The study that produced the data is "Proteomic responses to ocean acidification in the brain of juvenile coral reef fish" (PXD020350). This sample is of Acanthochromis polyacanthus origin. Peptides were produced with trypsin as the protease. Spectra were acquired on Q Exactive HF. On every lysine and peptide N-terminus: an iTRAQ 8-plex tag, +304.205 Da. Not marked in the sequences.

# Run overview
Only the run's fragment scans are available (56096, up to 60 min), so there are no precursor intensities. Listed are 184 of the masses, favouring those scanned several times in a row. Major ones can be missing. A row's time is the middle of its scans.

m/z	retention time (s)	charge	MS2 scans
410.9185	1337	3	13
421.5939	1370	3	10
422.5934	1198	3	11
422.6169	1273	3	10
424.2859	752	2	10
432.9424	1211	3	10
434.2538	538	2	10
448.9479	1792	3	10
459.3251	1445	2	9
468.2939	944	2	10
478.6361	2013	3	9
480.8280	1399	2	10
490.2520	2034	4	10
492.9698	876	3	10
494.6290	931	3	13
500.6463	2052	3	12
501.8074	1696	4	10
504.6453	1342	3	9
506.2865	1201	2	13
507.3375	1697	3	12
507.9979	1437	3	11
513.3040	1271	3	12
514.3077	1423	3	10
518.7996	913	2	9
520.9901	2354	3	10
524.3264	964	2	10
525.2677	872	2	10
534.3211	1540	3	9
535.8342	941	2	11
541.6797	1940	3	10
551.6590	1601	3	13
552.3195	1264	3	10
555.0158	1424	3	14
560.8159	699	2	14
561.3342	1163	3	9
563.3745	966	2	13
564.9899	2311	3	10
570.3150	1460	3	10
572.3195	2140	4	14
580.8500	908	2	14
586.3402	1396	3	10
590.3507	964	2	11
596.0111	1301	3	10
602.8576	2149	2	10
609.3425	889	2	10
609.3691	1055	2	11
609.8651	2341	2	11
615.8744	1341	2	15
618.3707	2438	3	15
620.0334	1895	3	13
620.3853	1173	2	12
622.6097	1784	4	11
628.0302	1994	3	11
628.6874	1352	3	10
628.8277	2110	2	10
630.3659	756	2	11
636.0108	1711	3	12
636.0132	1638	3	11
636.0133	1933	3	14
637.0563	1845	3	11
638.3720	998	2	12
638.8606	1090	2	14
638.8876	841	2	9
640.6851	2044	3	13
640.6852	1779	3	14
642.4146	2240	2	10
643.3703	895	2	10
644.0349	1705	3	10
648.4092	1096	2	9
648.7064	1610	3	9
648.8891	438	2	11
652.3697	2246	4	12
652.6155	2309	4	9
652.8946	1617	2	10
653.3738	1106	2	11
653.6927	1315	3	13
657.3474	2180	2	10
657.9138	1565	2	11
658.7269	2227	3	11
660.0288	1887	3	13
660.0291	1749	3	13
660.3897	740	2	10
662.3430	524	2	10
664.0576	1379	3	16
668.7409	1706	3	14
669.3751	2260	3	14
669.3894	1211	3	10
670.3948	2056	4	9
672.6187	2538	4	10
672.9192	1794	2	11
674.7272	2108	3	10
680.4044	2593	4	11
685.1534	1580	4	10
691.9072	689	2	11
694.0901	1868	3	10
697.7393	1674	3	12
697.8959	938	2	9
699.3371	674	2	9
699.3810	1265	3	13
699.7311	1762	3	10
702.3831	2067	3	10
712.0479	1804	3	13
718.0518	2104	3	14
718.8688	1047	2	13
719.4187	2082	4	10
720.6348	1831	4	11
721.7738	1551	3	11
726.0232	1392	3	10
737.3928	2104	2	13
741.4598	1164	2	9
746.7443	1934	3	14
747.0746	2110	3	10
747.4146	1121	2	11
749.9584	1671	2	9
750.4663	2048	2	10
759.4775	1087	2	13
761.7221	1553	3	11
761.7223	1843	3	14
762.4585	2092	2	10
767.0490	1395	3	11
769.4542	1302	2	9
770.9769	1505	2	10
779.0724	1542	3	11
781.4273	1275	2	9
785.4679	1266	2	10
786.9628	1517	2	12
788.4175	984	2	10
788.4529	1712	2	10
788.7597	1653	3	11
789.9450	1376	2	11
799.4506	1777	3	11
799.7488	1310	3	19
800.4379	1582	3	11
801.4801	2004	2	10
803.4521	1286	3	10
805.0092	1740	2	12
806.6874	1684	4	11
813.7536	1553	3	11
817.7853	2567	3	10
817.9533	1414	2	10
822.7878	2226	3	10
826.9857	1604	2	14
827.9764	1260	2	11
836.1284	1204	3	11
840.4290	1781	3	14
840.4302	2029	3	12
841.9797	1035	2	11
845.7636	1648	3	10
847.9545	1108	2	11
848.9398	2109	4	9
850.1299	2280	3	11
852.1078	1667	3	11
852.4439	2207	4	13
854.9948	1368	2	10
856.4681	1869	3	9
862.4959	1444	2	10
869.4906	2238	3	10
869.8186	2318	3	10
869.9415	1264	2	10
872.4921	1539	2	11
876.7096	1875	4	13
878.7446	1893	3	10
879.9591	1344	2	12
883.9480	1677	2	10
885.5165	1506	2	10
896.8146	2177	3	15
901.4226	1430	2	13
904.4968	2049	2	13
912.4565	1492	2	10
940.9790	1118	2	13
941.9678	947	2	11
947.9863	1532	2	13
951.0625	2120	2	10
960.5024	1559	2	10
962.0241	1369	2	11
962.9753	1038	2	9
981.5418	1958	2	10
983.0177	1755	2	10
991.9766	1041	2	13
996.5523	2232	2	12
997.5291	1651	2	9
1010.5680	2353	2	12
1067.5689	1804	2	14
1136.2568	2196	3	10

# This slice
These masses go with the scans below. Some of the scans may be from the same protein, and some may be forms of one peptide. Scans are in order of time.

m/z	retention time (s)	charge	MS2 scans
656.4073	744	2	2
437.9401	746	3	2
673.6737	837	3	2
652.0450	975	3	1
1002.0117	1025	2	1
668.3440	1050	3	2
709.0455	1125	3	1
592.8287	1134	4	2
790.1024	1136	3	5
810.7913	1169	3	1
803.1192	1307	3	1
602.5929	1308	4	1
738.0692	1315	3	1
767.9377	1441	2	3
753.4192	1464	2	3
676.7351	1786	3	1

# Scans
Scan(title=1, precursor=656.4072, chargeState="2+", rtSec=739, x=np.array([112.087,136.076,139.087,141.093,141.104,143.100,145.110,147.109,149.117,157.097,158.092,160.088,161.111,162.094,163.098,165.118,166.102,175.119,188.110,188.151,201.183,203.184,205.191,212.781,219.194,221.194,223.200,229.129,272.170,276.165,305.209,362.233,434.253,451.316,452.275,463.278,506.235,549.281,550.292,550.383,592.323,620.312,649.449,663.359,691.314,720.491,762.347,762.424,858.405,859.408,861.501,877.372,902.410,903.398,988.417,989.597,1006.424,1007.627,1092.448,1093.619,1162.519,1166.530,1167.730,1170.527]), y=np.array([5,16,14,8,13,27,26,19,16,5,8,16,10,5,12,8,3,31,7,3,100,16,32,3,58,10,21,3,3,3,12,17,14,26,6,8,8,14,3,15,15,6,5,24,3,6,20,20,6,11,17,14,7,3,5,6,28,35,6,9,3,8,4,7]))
Ions assigned: 451.32 (y1 +K) | 550.38 (y2 +V) | 649.45 (y3 +V) | 720.49 (y4 +A) | 362.23 (b1 +G) | 463.28 (b2 +T) | 592.32 (b3 +E) | 663.36 (b4 +A) | 762.42 (b5 +V) | 861.50 (b6 +V) | 305.21 (whole tag)
Call: GTEAVVK
Confidence: 0.99
Protein: Calcium-transporting ATPase (A0A3Q1EMA1)

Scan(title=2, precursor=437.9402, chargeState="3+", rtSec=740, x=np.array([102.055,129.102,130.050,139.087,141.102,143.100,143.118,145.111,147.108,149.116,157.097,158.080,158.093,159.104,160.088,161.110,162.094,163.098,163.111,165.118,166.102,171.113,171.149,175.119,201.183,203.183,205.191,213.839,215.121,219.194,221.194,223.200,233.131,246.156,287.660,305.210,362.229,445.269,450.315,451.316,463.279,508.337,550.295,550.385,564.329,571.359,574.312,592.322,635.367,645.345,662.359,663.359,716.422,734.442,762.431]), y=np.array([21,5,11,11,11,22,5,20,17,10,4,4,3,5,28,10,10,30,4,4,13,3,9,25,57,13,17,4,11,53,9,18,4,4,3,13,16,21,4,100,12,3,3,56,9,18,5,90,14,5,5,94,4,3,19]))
Same neutral mass as scan 1, at another charge and at about the same time. Recurring here: that scan's b1, b2, b3, b4, b5, y1 and y2.
Ions assigned: 451.32 (y1 +K) | 550.39 (y2 +V) | 362.23 (b1 +G) | 463.28 (b2 +T) | 592.32 (b3 +E) | 663.36 (b4 +A) | 762.43 (b5 +V) | 445.27 (b2-H2O) | 574.31 (b3-H2O) | 645.35 (b4-H2O) | 564.33 (a3) | 635.37 (a4) | 143.12 (AV-CO internal) | 171.11 (AV internal) | 102.06 (imm(E)) | 305.21 (whole tag)
Call: GTEAVVK
Confidence: 0.99
Protein: Calcium-transporting ATPase (A0A3Q1EMA1)

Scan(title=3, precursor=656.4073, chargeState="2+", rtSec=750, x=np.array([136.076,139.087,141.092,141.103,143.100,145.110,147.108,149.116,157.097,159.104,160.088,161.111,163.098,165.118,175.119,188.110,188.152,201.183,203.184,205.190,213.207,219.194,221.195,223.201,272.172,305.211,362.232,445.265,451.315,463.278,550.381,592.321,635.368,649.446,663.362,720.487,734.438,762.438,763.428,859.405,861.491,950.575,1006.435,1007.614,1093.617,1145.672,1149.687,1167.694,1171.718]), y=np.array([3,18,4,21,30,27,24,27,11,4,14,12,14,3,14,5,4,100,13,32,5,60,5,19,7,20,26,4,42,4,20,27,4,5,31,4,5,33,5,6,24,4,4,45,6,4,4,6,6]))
The same precursor as scan 1 and at about the same time. Shared peaks include that scan's b2, b3, b4, b6, y1, y2, y3 and y4.
Ions assigned: 451.32 (y1 +K) | 550.38 (y2 +V) | 649.45 (y3 +V) | 720.49 (y4 +A) | 950.58 (y6 +TE) | 362.23 (b1 +G) | 463.28 (b2 +T) | 592.32 (b3 +E) | 663.36 (b4 +A) | 861.49 (b6 +VV) | 445.27 (b2-H2O) | 305.21 (whole tag)
Call: GTEAVVK
Confidence: 0.99
Protein: Calcium-transporting ATPase (A0A3Q1EMA1)

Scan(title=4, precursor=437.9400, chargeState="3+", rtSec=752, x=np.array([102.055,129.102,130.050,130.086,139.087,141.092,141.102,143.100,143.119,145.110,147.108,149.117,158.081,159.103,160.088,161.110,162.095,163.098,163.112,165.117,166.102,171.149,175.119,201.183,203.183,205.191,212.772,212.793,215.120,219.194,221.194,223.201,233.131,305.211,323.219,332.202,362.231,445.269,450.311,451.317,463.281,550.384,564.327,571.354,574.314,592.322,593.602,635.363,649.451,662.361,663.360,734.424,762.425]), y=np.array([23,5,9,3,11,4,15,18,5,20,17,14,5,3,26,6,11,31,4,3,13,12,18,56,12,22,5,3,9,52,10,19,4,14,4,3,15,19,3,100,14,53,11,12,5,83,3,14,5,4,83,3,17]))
The same precursor as scan 2 and at about the same time. The peaks in common include that scan's b1, b2, b3, b4, b5, y1 and y2.
Ions assigned: 451.32 (y1 +K) | 550.38 (y2 +V) | 649.45 (y3 +V) | 362.23 (b1 +G) | 463.28 (b2 +T) | 592.32 (b3 +E) | 663.36 (b4 +A) | 762.43 (b5 +V) | 445.27 (b2-H2O) | 574.31 (b3-H2O) | 564.33 (a3) | 635.36 (a4) | 102.06 (imm(E)) | 305.21 (whole tag)
Call: GTEAVVK
Confidence: 0.99
Protein: Calcium-transporting ATPase (A0A3Q1EMA1)

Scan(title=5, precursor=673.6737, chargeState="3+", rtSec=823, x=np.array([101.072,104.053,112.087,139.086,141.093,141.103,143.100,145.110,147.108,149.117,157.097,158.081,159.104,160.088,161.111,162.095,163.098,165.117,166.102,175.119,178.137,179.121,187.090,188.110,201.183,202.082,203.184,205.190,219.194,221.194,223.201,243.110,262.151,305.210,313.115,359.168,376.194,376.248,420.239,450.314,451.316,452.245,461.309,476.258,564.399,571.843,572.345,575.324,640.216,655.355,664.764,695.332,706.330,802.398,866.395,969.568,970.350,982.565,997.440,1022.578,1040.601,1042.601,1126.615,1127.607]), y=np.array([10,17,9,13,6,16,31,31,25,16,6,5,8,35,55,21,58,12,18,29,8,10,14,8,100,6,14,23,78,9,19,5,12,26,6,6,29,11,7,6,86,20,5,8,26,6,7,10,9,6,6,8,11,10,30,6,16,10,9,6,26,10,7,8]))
Ions assigned: 451.32 (y1 +K) | 564.40 (y2 +I) | 1022.58 (y6) | 452.25 (b1 +M[Oxidation]) | 695.33 (b3 +QD) | 866.40 (b5 +GN) | 997.44 (b6 +M) | 802.40 (b5-CH4SO) | 101.07 (imm(Q)) | 104.05 (imm(M)) | 305.21 (whole tag)
Call: M[Oxidation]QDGNMESNQIK
Confidence: 0.99
Protein: Calcium-transporting ATPase (A0A3Q1EMA1)

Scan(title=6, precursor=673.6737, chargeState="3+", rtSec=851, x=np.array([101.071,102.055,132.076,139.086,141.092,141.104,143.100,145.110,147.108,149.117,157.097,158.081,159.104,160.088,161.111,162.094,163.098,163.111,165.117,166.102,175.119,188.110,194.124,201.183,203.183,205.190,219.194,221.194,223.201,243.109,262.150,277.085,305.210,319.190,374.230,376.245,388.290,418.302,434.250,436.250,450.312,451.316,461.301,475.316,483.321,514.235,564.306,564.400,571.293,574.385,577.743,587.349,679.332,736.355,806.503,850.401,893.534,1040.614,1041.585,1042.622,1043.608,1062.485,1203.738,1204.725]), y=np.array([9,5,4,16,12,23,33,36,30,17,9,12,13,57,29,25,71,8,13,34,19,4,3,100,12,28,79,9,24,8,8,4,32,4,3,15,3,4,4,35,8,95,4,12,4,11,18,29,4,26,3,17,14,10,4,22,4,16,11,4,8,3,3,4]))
Ions assigned: 451.32 (y1 +K) | 564.40 (y2 +I) | 806.50 (y4 +NQ) | 893.53 (y5 +S) | 436.25 (b1 +M) | 564.31 (b2 +Q) | 679.33 (b3 +D) | 736.36 (b4 +G) | 850.40 (b5 +N) | 101.07 (imm(Q)) | 102.06 (imm(E)) | 305.21 (whole tag)
Call: MQDGNM[Oxidation]ESNQIK
Confidence: 0.99
Protein: Calcium-transporting ATPase (A0A3Q1EMA1)

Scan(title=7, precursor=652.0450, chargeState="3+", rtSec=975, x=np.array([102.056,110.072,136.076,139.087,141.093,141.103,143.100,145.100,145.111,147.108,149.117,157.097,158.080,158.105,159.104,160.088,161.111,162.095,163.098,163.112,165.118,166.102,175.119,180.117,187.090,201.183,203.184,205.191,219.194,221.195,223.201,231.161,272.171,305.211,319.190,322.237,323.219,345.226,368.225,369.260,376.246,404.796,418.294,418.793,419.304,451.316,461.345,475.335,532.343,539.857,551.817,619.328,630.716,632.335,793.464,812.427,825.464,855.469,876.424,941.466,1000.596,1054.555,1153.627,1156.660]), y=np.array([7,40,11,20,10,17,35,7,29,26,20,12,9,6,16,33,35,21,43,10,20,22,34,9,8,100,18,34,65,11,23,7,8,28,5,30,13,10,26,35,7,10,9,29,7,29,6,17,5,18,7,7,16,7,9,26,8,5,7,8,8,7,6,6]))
Ions assigned: 175.12 (y1 +R) | 345.23 (y3 +GL) | 632.34 (y6 +ASE) | 876.42 (y8 +PM[Oxidation]) | 369.26 (b1²⁺ +K) | 418.79 (b2²⁺ +V) | 475.34 (b3²⁺ +I) | 539.86 (b4²⁺ +E) | 812.43 (y8-CH4SO) | 941.47 (y9-CH4SO) | 1054.56 (y10-CH4SO) | 1153.63 (y11-CH4SO) | 630.72 (p-CH4SO³⁺) | 102.06 (imm(E)) | 305.21 (whole tag)
Call: KVIEPM[Oxidation]ASEGLR
Confidence: 0.90
Protein: a variant or close relative of Calcium-transporting ATPase (A0A3Q1EMA1)

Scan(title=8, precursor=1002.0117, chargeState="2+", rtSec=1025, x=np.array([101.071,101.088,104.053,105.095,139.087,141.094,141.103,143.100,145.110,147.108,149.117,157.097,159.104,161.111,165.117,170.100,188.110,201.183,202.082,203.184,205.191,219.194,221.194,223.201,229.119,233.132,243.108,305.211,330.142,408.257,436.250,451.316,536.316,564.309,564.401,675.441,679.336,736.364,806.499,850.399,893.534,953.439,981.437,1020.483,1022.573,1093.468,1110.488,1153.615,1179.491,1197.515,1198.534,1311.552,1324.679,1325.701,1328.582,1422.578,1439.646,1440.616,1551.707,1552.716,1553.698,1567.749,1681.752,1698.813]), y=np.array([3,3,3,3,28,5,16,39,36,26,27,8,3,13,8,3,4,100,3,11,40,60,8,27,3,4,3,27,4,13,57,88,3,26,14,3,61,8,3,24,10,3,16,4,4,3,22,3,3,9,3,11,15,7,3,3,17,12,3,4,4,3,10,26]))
Against scan 5, this peptide measures about 15.99 Da lighter. Shared peaks include scan 5's y1, y2 and y6. Shifted by that mass: that scan's b1 to 436.25, b3 to 679.34, b5 to 850.40, b6 to 981.44.
Ions assigned: 451.32 (y1 +K) | 564.40 (y2 +I) | 806.50 (y4 +NQ) | 893.53 (y5 +S) | 1022.57 (y6 +E) | 1153.62 (y7 +M) | 1324.68 (y9 +GN) | 1567.75 (y11 +QD) | 436.25 (b1 +M) | 564.31 (b2 +Q) | 679.34 (b3 +D) | 736.36 (b4 +G) | 850.40 (b5 +N) | 981.44 (b6 +M) | 1110.49 (b7 +E) | 1197.52 (b8 +S) | 1311.55 (b9 +N) | 1552.72 (b11 +QI) | 675.44 (y3-NH3) | 1093.47 (b7-NH3) | 1179.49 (b8-H2O) | 1422.58 (b10-NH3) | 408.26 (a1) | 536.32 (a2) | 953.44 (a6) | 202.08 (SN internal) | 243.11 (NQ internal) | 330.14 (SNQ internal) | 101.07 (imm(Q)) | 104.05 (imm(M)) | 305.21 (whole tag)
Call: MQDGNMESNQIK
Confidence: 0.99
Protein: Calcium-transporting ATPase (A0A3Q1EMA1)

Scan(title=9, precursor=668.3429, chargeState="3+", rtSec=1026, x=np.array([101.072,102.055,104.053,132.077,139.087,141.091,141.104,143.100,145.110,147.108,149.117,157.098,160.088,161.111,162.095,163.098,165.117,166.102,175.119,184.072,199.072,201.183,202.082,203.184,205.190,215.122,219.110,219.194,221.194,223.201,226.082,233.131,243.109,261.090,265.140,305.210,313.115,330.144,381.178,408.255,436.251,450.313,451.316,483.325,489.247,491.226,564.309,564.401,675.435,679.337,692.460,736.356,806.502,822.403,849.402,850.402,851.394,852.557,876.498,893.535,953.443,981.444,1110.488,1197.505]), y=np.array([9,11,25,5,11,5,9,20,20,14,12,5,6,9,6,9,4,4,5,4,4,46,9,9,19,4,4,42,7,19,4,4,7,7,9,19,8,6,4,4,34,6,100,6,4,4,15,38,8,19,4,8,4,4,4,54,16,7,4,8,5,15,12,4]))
The same neutral mass as scan 8, in a different charge state and at about the same time. Shared peaks include that scan's b5, b6, b7, b8, y1, y2, y4 and y5.
Ions assigned: 451.32 (y1 +K) | 564.40 (y2 +I) | 692.46 (y3 +Q) | 806.50 (y4 +N) | 893.54 (y5 +S) | 436.25 (b1 +M) | 564.31 (b2 +Q) | 679.34 (b3 +D) | 736.36 (b4 +G) | 850.40 (b5 +N) | 981.44 (b6 +M) | 1110.49 (b7 +E) | 1197.51 (b8 +S) | 675.44 (y3-NH3) | 876.50 (y5-NH3) | 408.26 (a1) | 822.40 (a5) | 953.44 (a6) | 184.07 (SN-H2O internal) | 202.08 (SN internal) | 243.11 (NQ internal) | 261.09 (ME internal) | 101.07 (imm(Q)) | 102.06 (imm(E)) | 104.05 (imm(M)) | 305.21 (whole tag)
Call: MQDGNMESNQIK
Confidence: 0.99
Protein: Calcium-transporting ATPase (A0A3Q1EMA1)

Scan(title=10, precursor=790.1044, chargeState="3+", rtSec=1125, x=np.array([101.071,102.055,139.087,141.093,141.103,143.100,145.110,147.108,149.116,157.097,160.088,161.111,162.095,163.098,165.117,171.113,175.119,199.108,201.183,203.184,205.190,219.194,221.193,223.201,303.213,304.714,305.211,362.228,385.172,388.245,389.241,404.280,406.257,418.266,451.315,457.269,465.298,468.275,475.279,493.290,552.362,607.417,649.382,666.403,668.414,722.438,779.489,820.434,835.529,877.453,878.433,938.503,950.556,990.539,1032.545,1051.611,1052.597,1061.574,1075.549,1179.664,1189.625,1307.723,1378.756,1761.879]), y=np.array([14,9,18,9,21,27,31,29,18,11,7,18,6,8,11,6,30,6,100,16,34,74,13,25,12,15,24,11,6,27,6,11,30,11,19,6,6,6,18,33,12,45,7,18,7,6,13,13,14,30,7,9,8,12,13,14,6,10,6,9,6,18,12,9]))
Ions assigned: 175.12 (y1 +R) | 607.42 (y2 +K) | 722.44 (y3 +D) | 835.53 (y4 +L) | 418.27 (y4²⁺) | 950.56 (y5 +D) | 1051.61 (y6 +T) | 1179.66 (y7 +Q) | 1307.72 (y9 +GA) | 1378.76 (y10 +A) | 938.50 (y15²⁺) | 406.26 (b1 +T) | 493.29 (b2 +S) | 820.43 (b5 +PTE) | 877.45 (b6 +G) | 990.54 (b7 +L) | 1061.57 (b8 +A) | 1189.63 (b10 +GA) | 1761.88 (b15) | 475.28 (b2-H2O) | 465.30 (a2) | 385.17 (PTEG internal) | 101.07 (imm(Q)) | 102.06 (imm(E)) | 305.21 (whole tag)
Call: TSPTEGLAGAQTDLDKR
Confidence: 0.99
Protein: Calcium-transporting ATPase (A0A3Q1EMA1)

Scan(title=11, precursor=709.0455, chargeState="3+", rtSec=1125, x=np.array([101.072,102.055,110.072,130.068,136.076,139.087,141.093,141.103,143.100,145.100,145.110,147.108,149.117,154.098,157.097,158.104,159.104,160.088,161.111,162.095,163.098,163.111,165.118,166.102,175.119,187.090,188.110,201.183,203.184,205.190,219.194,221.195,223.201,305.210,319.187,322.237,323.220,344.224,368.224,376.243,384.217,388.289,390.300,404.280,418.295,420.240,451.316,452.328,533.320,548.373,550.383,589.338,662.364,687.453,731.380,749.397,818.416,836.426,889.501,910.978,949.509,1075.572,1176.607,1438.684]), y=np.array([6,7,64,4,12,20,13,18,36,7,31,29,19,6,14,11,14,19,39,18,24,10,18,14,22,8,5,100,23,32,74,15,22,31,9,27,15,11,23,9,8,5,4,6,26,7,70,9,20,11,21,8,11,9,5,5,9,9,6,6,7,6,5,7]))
Ions assigned: 451.32 (y1 +K) | 550.38 (y2 +V) | 344.22 (y3²⁺ +H) | 889.50 (y5 +SD) | 1075.57 (y7 +GE) | 1176.61 (y8 +T) | 418.30 (b1 +I) | 533.32 (b2 +D) | 662.36 (b3 +E) | 749.40 (b4 +S) | 836.43 (b5 +S) | 949.51 (b6 +L) | 1438.68 (b11) | 731.38 (b4-H2O) | 818.42 (b5-H2O) | 390.30 (a1) | 102.06 (imm(E)) | 110.07 (imm(H)) | 305.21 (whole tag)
Call: IDESSLTGESDHVK
Confidence: 0.99
Protein: Calcium-transporting ATPase (A0A3Q1EMA1)

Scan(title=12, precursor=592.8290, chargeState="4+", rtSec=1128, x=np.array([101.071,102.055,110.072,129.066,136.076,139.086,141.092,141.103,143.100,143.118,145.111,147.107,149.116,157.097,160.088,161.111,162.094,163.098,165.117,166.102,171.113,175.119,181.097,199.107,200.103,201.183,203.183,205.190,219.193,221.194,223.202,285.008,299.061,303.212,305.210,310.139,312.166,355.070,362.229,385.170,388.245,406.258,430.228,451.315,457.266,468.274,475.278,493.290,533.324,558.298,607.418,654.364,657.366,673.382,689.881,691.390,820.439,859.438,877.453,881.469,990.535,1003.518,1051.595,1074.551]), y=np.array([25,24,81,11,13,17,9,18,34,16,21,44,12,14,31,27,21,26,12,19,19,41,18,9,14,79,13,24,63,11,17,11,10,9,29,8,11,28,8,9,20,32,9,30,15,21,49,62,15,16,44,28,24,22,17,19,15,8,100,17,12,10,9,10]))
Same neutral mass as scan 10, in a different charge state and at about the same time. The peaks in common include scan 10's b1, b2, b5, b6, b7, y1, y2 and y6.
Ions assigned: 175.12 (y1 +R) | 607.42 (y2 +K) | 1051.60 (y6) | 654.36 (y9²⁺ +GAQ) | 689.88 (y10²⁺ +A) | 406.26 (b1 +T) | 493.29 (b2 +S) | 691.39 (b4 +PT) | 820.44 (b5 +E) | 877.45 (b6 +G) | 990.54 (b7 +L) | 881.47 (y14-NH3²⁺) | 475.28 (b2-H2O) | 673.38 (b4-H2O) | 859.44 (b6-H2O) | 200.10 (AGA internal) | 385.17 (PTEG internal) | 101.07 (imm(Q)) | 102.06 (imm(E)) | 305.21 (whole tag)
Call: TSPTEGLAGAQTDLDKR
Confidence: 0.99
Protein: Calcium-transporting ATPase (A0A3Q1EMA1)

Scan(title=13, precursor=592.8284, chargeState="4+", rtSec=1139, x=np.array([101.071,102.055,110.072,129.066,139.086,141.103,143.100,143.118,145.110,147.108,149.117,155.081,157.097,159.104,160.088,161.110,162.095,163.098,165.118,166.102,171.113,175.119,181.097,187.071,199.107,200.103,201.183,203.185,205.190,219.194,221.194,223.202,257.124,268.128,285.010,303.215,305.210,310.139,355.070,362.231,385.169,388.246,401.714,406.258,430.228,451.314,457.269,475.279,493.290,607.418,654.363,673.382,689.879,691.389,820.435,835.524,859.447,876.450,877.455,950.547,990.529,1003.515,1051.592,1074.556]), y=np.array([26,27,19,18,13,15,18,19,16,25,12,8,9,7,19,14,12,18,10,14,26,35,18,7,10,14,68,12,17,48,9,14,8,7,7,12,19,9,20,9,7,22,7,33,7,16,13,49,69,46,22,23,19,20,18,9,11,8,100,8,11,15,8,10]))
Same precursor as scan 12 and at about the same time. The peaks in common include scan 12's b5, b6, b7, y1, y2, y6, y9²⁺ and y10²⁺.
Ions assigned: 175.12 (y1 +R) | 607.42 (y2 +K) | 835.52 (y4 +LD) | 950.55 (y5 +D) | 1051.59 (y6 +T) | 654.36 (y9²⁺ +GAQ) | 689.88 (y10²⁺ +A) | 406.26 (b1 +T) | 493.29 (b2 +S) | 691.39 (b4 +PT) | 820.44 (b5 +E) | 877.46 (b6 +G) | 990.53 (b7 +L) | 475.28 (b2-H2O) | 673.38 (b4-H2O) | 859.45 (b6-H2O) | 200.10 (AGA internal) | 257.12 (GAQ internal) | 385.17 (PTEG internal) | 101.07 (imm(Q)) | 102.06 (imm(E)) | 305.21 (whole tag)
Call: TSPTEGLAGAQTDLDKR
Confidence: 0.99
Protein: Calcium-transporting ATPase (A0A3Q1EMA1)

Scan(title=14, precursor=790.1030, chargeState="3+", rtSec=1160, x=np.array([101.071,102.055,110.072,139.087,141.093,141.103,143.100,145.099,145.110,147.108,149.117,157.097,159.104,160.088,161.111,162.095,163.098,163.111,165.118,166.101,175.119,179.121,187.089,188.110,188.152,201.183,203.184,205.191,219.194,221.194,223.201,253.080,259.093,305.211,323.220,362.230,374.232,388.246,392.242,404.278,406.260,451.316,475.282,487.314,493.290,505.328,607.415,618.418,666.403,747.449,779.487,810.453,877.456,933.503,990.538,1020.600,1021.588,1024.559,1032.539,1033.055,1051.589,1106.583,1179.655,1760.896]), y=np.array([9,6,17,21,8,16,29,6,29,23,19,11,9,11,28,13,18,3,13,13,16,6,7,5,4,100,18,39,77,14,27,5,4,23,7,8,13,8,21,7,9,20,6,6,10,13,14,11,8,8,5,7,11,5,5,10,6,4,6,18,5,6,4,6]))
The same neutral mass as scan 12, at another charge. Recurring here: scan 12's b1, b2, b6, b7, y1, y2 and y6.
Ions assigned: 175.12 (y1 +R) | 607.42 (y2 +K) | 1051.59 (y6) | 1179.66 (y7 +Q) | 406.26 (b1 +T) | 493.29 (b2 +S) | 877.46 (b6) | 990.54 (b7 +L) | 475.28 (b2-H2O) | 101.07 (imm(Q)) | 102.06 (imm(E)) | 305.21 (whole tag)
Call: TSPTEGLAGAQTDLDKR
Confidence: 0.90
Protein: Calcium-transporting ATPase (A0A3Q1EMA1)

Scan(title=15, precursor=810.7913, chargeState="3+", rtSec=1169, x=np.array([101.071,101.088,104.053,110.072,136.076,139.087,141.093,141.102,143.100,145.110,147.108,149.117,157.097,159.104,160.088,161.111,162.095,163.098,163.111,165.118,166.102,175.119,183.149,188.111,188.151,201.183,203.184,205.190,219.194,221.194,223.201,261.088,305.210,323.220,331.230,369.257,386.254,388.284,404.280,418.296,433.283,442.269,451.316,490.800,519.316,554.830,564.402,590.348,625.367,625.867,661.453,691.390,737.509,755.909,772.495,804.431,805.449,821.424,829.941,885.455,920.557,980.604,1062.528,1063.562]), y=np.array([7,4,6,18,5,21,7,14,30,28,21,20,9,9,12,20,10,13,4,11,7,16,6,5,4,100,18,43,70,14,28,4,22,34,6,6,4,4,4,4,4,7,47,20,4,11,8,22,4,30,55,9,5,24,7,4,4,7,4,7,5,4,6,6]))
Ions assigned: 451.32 (y1 +K) | 564.40 (y2 +L) | 661.45 (y3 +P) | 331.23 (y3²⁺) | 920.56 (y5 +MQ) | 737.51 (b1 +K) | 369.26 (b1²⁺) | 433.28 (b2²⁺ +Q) | 980.60 (b3 +D) | 490.80 (b3²⁺) | 519.32 (b4²⁺ +G) | 554.83 (b5²⁺ +A) | 590.35 (b6²⁺ +A) | 625.87 (b7²⁺ +A) | 691.39 (b8²⁺ +M) | 755.91 (b9²⁺ +E) | 821.42 (b10²⁺ +M) | 885.46 (b11²⁺ +Q) | 772.50 (y4-NH3) | 101.07 (imm(Q)) | 104.05 (imm(M)) | 305.21 (whole tag)
Call: KQDGAAAMEMQPLK
Confidence: 0.99
Protein: Calcium-transporting ATPase (A0A3Q1EMA1)

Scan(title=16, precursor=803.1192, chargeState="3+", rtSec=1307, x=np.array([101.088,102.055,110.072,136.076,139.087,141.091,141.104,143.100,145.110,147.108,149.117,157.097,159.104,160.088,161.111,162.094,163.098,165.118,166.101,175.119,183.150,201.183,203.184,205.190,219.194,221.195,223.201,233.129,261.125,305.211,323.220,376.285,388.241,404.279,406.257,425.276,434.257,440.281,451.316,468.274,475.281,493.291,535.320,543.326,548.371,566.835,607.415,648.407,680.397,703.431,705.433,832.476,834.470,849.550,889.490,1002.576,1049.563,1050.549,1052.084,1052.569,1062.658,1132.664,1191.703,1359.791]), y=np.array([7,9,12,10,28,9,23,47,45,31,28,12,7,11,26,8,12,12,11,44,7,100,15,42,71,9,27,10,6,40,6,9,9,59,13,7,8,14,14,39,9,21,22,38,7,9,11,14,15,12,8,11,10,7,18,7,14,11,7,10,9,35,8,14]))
Ions assigned: 175.12 (y1 +R) | 607.42 (y2 +K) | 849.55 (y4 +IE) | 425.28 (y4²⁺) | 1132.66 (y7 +PAD) | 566.84 (y7²⁺) | 406.26 (b1 +T) | 493.29 (b2 +S) | 703.43 (b4 +PI) | 832.48 (b5 +E) | 889.49 (b6 +G) | 1002.58 (b7 +L) | 475.28 (b2-H2O) | 102.06 (imm(E)) | 305.21 (whole tag)
Call: TSPIEGLSGQPADIEKR selected as M+1
Confidence: 0.98
Protein: a variant or close relative of Calcium-transporting ATPase (A0A3Q1EMA1)

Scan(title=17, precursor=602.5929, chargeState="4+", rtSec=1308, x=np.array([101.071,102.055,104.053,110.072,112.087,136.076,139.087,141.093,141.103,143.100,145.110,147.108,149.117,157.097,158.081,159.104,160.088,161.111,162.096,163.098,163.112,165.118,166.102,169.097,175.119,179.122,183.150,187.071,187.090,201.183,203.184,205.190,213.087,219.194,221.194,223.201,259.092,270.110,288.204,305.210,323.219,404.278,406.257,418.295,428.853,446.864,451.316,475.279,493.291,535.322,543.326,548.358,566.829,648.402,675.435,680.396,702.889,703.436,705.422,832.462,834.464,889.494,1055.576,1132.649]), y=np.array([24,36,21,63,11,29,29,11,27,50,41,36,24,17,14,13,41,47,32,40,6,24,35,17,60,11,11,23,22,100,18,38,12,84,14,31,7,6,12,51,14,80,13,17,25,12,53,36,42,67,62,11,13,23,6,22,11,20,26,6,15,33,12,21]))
Ions assigned: 175.12 (y1 +R) | 1132.65 (y7) | 566.83 (y7²⁺) | 702.89 (y10²⁺ +SGQ) | 406.26 (b1 +T) | 493.29 (b2 +S) | 703.44 (b4 +PI) | 832.46 (b5 +E) | 889.49 (b6 +G) | 475.28 (b2-H2O) | 675.44 (a4) | 101.07 (imm(Q)) | 102.06 (imm(E)) | 112.09 (imm(R-NH3)) | 305.21 (whole tag)
Call: TSPIEGLSGQPADIEKR selected as M+1
Confidence: 0.90
Protein: a variant or close relative of Calcium-transporting ATPase (A0A3Q1EMA1)

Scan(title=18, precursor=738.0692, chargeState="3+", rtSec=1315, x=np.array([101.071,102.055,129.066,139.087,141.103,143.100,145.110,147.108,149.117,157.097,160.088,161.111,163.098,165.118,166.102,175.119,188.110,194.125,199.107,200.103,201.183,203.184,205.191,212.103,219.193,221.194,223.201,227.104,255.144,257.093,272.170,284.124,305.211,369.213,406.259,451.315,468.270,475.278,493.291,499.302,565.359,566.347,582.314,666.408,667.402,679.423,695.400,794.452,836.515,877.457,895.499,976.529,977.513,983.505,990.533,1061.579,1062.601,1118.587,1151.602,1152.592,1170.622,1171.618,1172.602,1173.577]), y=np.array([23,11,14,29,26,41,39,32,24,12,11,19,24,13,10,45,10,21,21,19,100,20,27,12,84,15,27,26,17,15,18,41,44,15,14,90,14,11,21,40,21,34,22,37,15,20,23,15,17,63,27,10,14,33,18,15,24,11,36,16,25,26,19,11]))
Relative to scan 13, this peptide measures about 156.10 Da lighter. Shared peaks include scan 13's b1, b2, b6 and b7. Shifted by that mass: scan 13's y2 to 451.32 (y1 here), y4 to 679.42 (y3 here), y5 to 794.45 (y4 here), y6 to 895.50 (y5 here).
Ions assigned: 451.32 (y1 +K) | 566.35 (y2 +D) | 679.42 (y3 +L) | 794.45 (y4 +D) | 895.50 (y5 +T) | 1151.60 (y8 +GAQ) | 406.26 (b1 +T) | 493.29 (b2 +S) | 877.46 (b6) | 990.53 (b7 +L) | 1061.58 (b8 +A) | 1118.59 (b9 +G) | 475.28 (b2-H2O) | 1171.62 (b10-H2O) | 200.10 (AGA internal) | 101.07 (imm(Q)) | 102.06 (imm(E)) | 305.21 (whole tag)
Call: TSPTEGLAGAQTDLDK
Confidence: 0.99
Protein: Calcium-transporting ATPase (A0A3Q1EMA1)

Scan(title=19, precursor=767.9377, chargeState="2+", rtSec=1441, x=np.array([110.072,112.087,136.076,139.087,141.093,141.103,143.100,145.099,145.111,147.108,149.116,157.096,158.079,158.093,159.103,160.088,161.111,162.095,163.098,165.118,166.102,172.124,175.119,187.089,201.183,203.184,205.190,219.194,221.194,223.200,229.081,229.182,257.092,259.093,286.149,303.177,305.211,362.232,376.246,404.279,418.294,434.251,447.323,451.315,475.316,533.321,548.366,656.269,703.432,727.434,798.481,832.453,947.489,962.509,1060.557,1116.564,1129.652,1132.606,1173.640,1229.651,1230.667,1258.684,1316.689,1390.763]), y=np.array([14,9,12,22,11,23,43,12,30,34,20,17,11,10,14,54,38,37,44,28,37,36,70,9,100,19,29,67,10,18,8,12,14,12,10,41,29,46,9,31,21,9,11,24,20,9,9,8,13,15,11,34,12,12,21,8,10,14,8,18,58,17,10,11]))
Ions assigned: 175.12 (y1 +R) | 303.18 (y2 +Q) | 832.45 (y7) | 947.49 (y8 +D) | 1060.56 (y9 +I) | 1173.64 (y10 +I) | 362.23 (b1 +G) | 475.32 (b2 +I) | 703.43 (b4 +ID) | 158.09 (y1-NH3) | 286.15 (y2-NH3) | 447.32 (a2) | 112.09 (imm(R-NH3)) | 305.21 (whole tag)
Call: GIIDSTVIEQR
Confidence: 0.99
Protein: a variant or close relative of Calcium-transporting ATPase (A0A3Q1EMA1)

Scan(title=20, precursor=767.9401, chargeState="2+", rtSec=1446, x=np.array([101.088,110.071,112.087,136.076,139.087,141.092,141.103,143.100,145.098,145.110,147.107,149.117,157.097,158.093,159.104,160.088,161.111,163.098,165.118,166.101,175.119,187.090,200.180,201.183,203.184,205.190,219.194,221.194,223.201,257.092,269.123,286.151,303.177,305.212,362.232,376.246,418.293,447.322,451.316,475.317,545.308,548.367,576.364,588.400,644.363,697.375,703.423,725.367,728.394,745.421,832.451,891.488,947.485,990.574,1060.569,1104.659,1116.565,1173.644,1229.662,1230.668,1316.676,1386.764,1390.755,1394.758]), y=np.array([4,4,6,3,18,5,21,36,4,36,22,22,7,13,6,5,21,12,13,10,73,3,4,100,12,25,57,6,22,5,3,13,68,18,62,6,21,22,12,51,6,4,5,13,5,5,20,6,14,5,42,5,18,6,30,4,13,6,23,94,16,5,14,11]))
The same precursor as scan 19 and at about the same time. Recurring here: that scan's b2, b4, y1, y2, y7, y8, y9 and y10.
Ions assigned: 175.12 (y1 +R) | 303.18 (y2 +Q) | 545.31 (y4 +IE) | 644.36 (y5 +V) | 745.42 (y6 +T) | 832.45 (y7 +S) | 947.49 (y8 +D) | 1060.57 (y9 +I) | 1173.64 (y10 +I) | 362.23 (b1 +G) | 475.32 (b2 +I) | 588.40 (b3 +I) | 703.42 (b4 +D) | 990.57 (b7 +STV) | 158.09 (y1-NH3) | 286.15 (y2-NH3) | 728.39 (y6-NH3) | 447.32 (a2) | 112.09 (imm(R-NH3)) | 305.21 (whole tag)
Call: GIIDSTVIEQR
Confidence: 0.99
Protein: a variant or close relative of Calcium-transporting ATPase (A0A3Q1EMA1)

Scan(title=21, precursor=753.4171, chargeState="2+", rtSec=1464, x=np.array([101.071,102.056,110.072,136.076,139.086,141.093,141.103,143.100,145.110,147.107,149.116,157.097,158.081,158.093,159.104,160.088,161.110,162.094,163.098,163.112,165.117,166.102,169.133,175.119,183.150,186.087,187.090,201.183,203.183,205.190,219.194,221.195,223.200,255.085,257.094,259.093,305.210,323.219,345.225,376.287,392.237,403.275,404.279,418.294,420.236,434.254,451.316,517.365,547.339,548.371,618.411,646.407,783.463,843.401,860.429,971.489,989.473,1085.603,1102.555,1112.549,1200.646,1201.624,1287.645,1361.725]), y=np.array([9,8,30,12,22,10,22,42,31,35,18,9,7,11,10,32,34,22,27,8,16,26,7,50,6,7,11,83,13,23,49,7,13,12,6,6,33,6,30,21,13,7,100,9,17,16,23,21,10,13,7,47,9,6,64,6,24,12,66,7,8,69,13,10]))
Ions assigned: 175.12 (y1 +R) | 345.23 (y3 +GL) | 860.43 (y8) | 989.47 (y9 +E) | 1102.56 (y10 +I) | 404.28 (b1 +V) | 517.37 (b2 +I) | 646.41 (b3 +E) | 158.09 (y1-NH3) | 843.40 (y8-NH3) | 376.29 (a1) | 618.41 (a3) | 102.06 (imm(E)) | 305.21 (whole tag)
Call: VIEPMASEGLR
Confidence: 0.99
Protein: a variant or close relative of Calcium-transporting ATPase (A0A3Q1EMA1)

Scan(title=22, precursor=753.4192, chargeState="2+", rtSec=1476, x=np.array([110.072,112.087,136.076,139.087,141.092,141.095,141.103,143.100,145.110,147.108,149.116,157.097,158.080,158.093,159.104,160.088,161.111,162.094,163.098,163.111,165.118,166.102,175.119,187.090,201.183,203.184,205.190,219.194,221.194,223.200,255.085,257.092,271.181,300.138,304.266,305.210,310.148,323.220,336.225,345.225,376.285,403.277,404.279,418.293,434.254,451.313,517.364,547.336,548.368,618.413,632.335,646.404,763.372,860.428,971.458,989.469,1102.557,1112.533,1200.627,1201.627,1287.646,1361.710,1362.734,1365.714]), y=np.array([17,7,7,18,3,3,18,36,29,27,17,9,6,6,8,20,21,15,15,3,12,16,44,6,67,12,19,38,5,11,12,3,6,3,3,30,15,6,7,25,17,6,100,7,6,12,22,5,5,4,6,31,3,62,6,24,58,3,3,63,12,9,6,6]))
The same precursor as scan 21 and at about the same time. Recurring here: that scan's b1, b2, b3, y1, y3, y8, y9 and y10.
Ions assigned: 175.12 (y1 +R) | 345.23 (y3 +GL) | 632.34 (y6 +ASE) | 763.37 (y7 +M) | 860.43 (y8 +P) | 989.47 (y9 +E) | 1102.56 (y10 +I) | 404.28 (b1 +V) | 517.36 (b2 +I) | 646.40 (b3 +E) | 158.09 (y1-NH3) | 271.18 (y2-NH3) | 971.46 (y9-H2O) | 1200.63 (b9-H2O) | 376.29 (a1) | 618.41 (a3) | 300.14 (PMA internal) | 112.09 (imm(R-NH3)) | 305.21 (whole tag)
Call: VIEPMASEGLR
Confidence: 0.99
Protein: a variant or close relative of Calcium-transporting ATPase (A0A3Q1EMA1)

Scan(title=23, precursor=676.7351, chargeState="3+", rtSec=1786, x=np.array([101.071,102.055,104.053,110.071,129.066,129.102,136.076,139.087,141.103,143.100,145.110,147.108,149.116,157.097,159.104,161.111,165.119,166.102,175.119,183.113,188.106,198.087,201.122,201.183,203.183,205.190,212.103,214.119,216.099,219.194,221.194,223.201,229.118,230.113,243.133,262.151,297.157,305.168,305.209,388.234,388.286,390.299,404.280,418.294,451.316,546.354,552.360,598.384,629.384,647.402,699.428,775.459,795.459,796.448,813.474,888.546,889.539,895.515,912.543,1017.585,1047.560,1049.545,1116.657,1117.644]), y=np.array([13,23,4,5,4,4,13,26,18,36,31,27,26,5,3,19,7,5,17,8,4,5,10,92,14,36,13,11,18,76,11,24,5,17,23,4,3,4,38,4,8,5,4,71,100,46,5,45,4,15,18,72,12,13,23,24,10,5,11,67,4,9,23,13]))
Ions assigned: 451.32 (y1 +K) | 598.38 (y2 +F) | 699.43 (y3 +T) | 813.47 (y4 +N) | 912.54 (y5 +V) | 418.29 (b1 +I) | 546.35 (b2 +Q) | 647.40 (b3 +T) | 775.46 (b4 +Q) | 888.55 (b5 +I) | 1017.59 (b6 +E) | 1116.66 (b7 +V) | 795.46 (y4-H2O) | 796.45 (y4-NH3) | 895.52 (y5-NH3) | 629.38 (b3-H2O) | 390.30 (a1) | 198.09 (NT-H2O internal) | 201.12 (EV-CO internal) | 212.10 (QT-H2O internal) | 214.12 (VN internal) | 216.10 (NT internal) | 229.12 (EV internal) | 230.11 (QT internal) | 243.13 (IE internal) | 101.07 (imm(Q)) | 102.06 (imm(E)) | 305.21 (whole tag)
Call: IQTQIEVVNTFK
Confidence: 0.99
Protein: a variant or close relative of Calcium-transporting ATPase (A0A3Q1EMA1)

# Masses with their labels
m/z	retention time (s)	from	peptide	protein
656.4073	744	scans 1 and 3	GTEAVVK	Calcium-transporting ATPase (A0A3Q1EMA1)
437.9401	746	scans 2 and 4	GTEAVVK	Calcium-transporting ATPase (A0A3Q1EMA1)
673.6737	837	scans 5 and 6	MQDGNM[Oxidation]ESNQIK	Calcium-transporting ATPase (A0A3Q1EMA1)
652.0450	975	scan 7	KVIEPM[Oxidation]ASEGLR	a variant or close relative of Calcium-transporting ATPase (A0A3Q1EMA1)
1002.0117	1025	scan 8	MQDGNMESNQIK	Calcium-transporting ATPase (A0A3Q1EMA1)
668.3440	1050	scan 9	MQDGNMESNQIK	Calcium-transporting ATPase (A0A3Q1EMA1)
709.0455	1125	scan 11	IDESSLTGESDHVK	Calcium-transporting ATPase (A0A3Q1EMA1)
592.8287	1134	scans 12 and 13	TSPTEGLAGAQTDLDKR	Calcium-transporting ATPase (A0A3Q1EMA1)
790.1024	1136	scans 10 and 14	TSPTEGLAGAQTDLDKR	Calcium-transporting ATPase (A0A3Q1EMA1)
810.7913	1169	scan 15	KQDGAAAMEMQPLK	Calcium-transporting ATPase (A0A3Q1EMA1)
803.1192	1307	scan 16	TSPIEGLSGQPADIEKR selected as M+1	a variant or close relative of Calcium-transporting ATPase (A0A3Q1EMA1)
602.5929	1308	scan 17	TSPIEGLSGQPADIEKR selected as M+1	a variant or close relative of Calcium-transporting ATPase (A0A3Q1EMA1)
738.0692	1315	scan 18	TSPTEGLAGAQTDLDK	Calcium-transporting ATPase (A0A3Q1EMA1)
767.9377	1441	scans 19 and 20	GIIDSTVIEQR	a variant or close relative of Calcium-transporting ATPase (A0A3Q1EMA1)
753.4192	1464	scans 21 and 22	VIEPMASEGLR	a variant or close relative of Calcium-transporting ATPase (A0A3Q1EMA1)
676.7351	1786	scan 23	IQTQIEVVNTFK	a variant or close relative of Calcium-transporting ATPase (A0A3Q1EMA1)

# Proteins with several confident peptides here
- Scans 1, 2, 3, 4, 5, 6, 7, 8, 9, 10, 11, 12, 13, 14, 15, 16, 17, 18, 19, 20, 21, 22 and 23: 11 peptides of Calcium-transporting ATPase (A0A3Q1EMA1) or of its close relatives.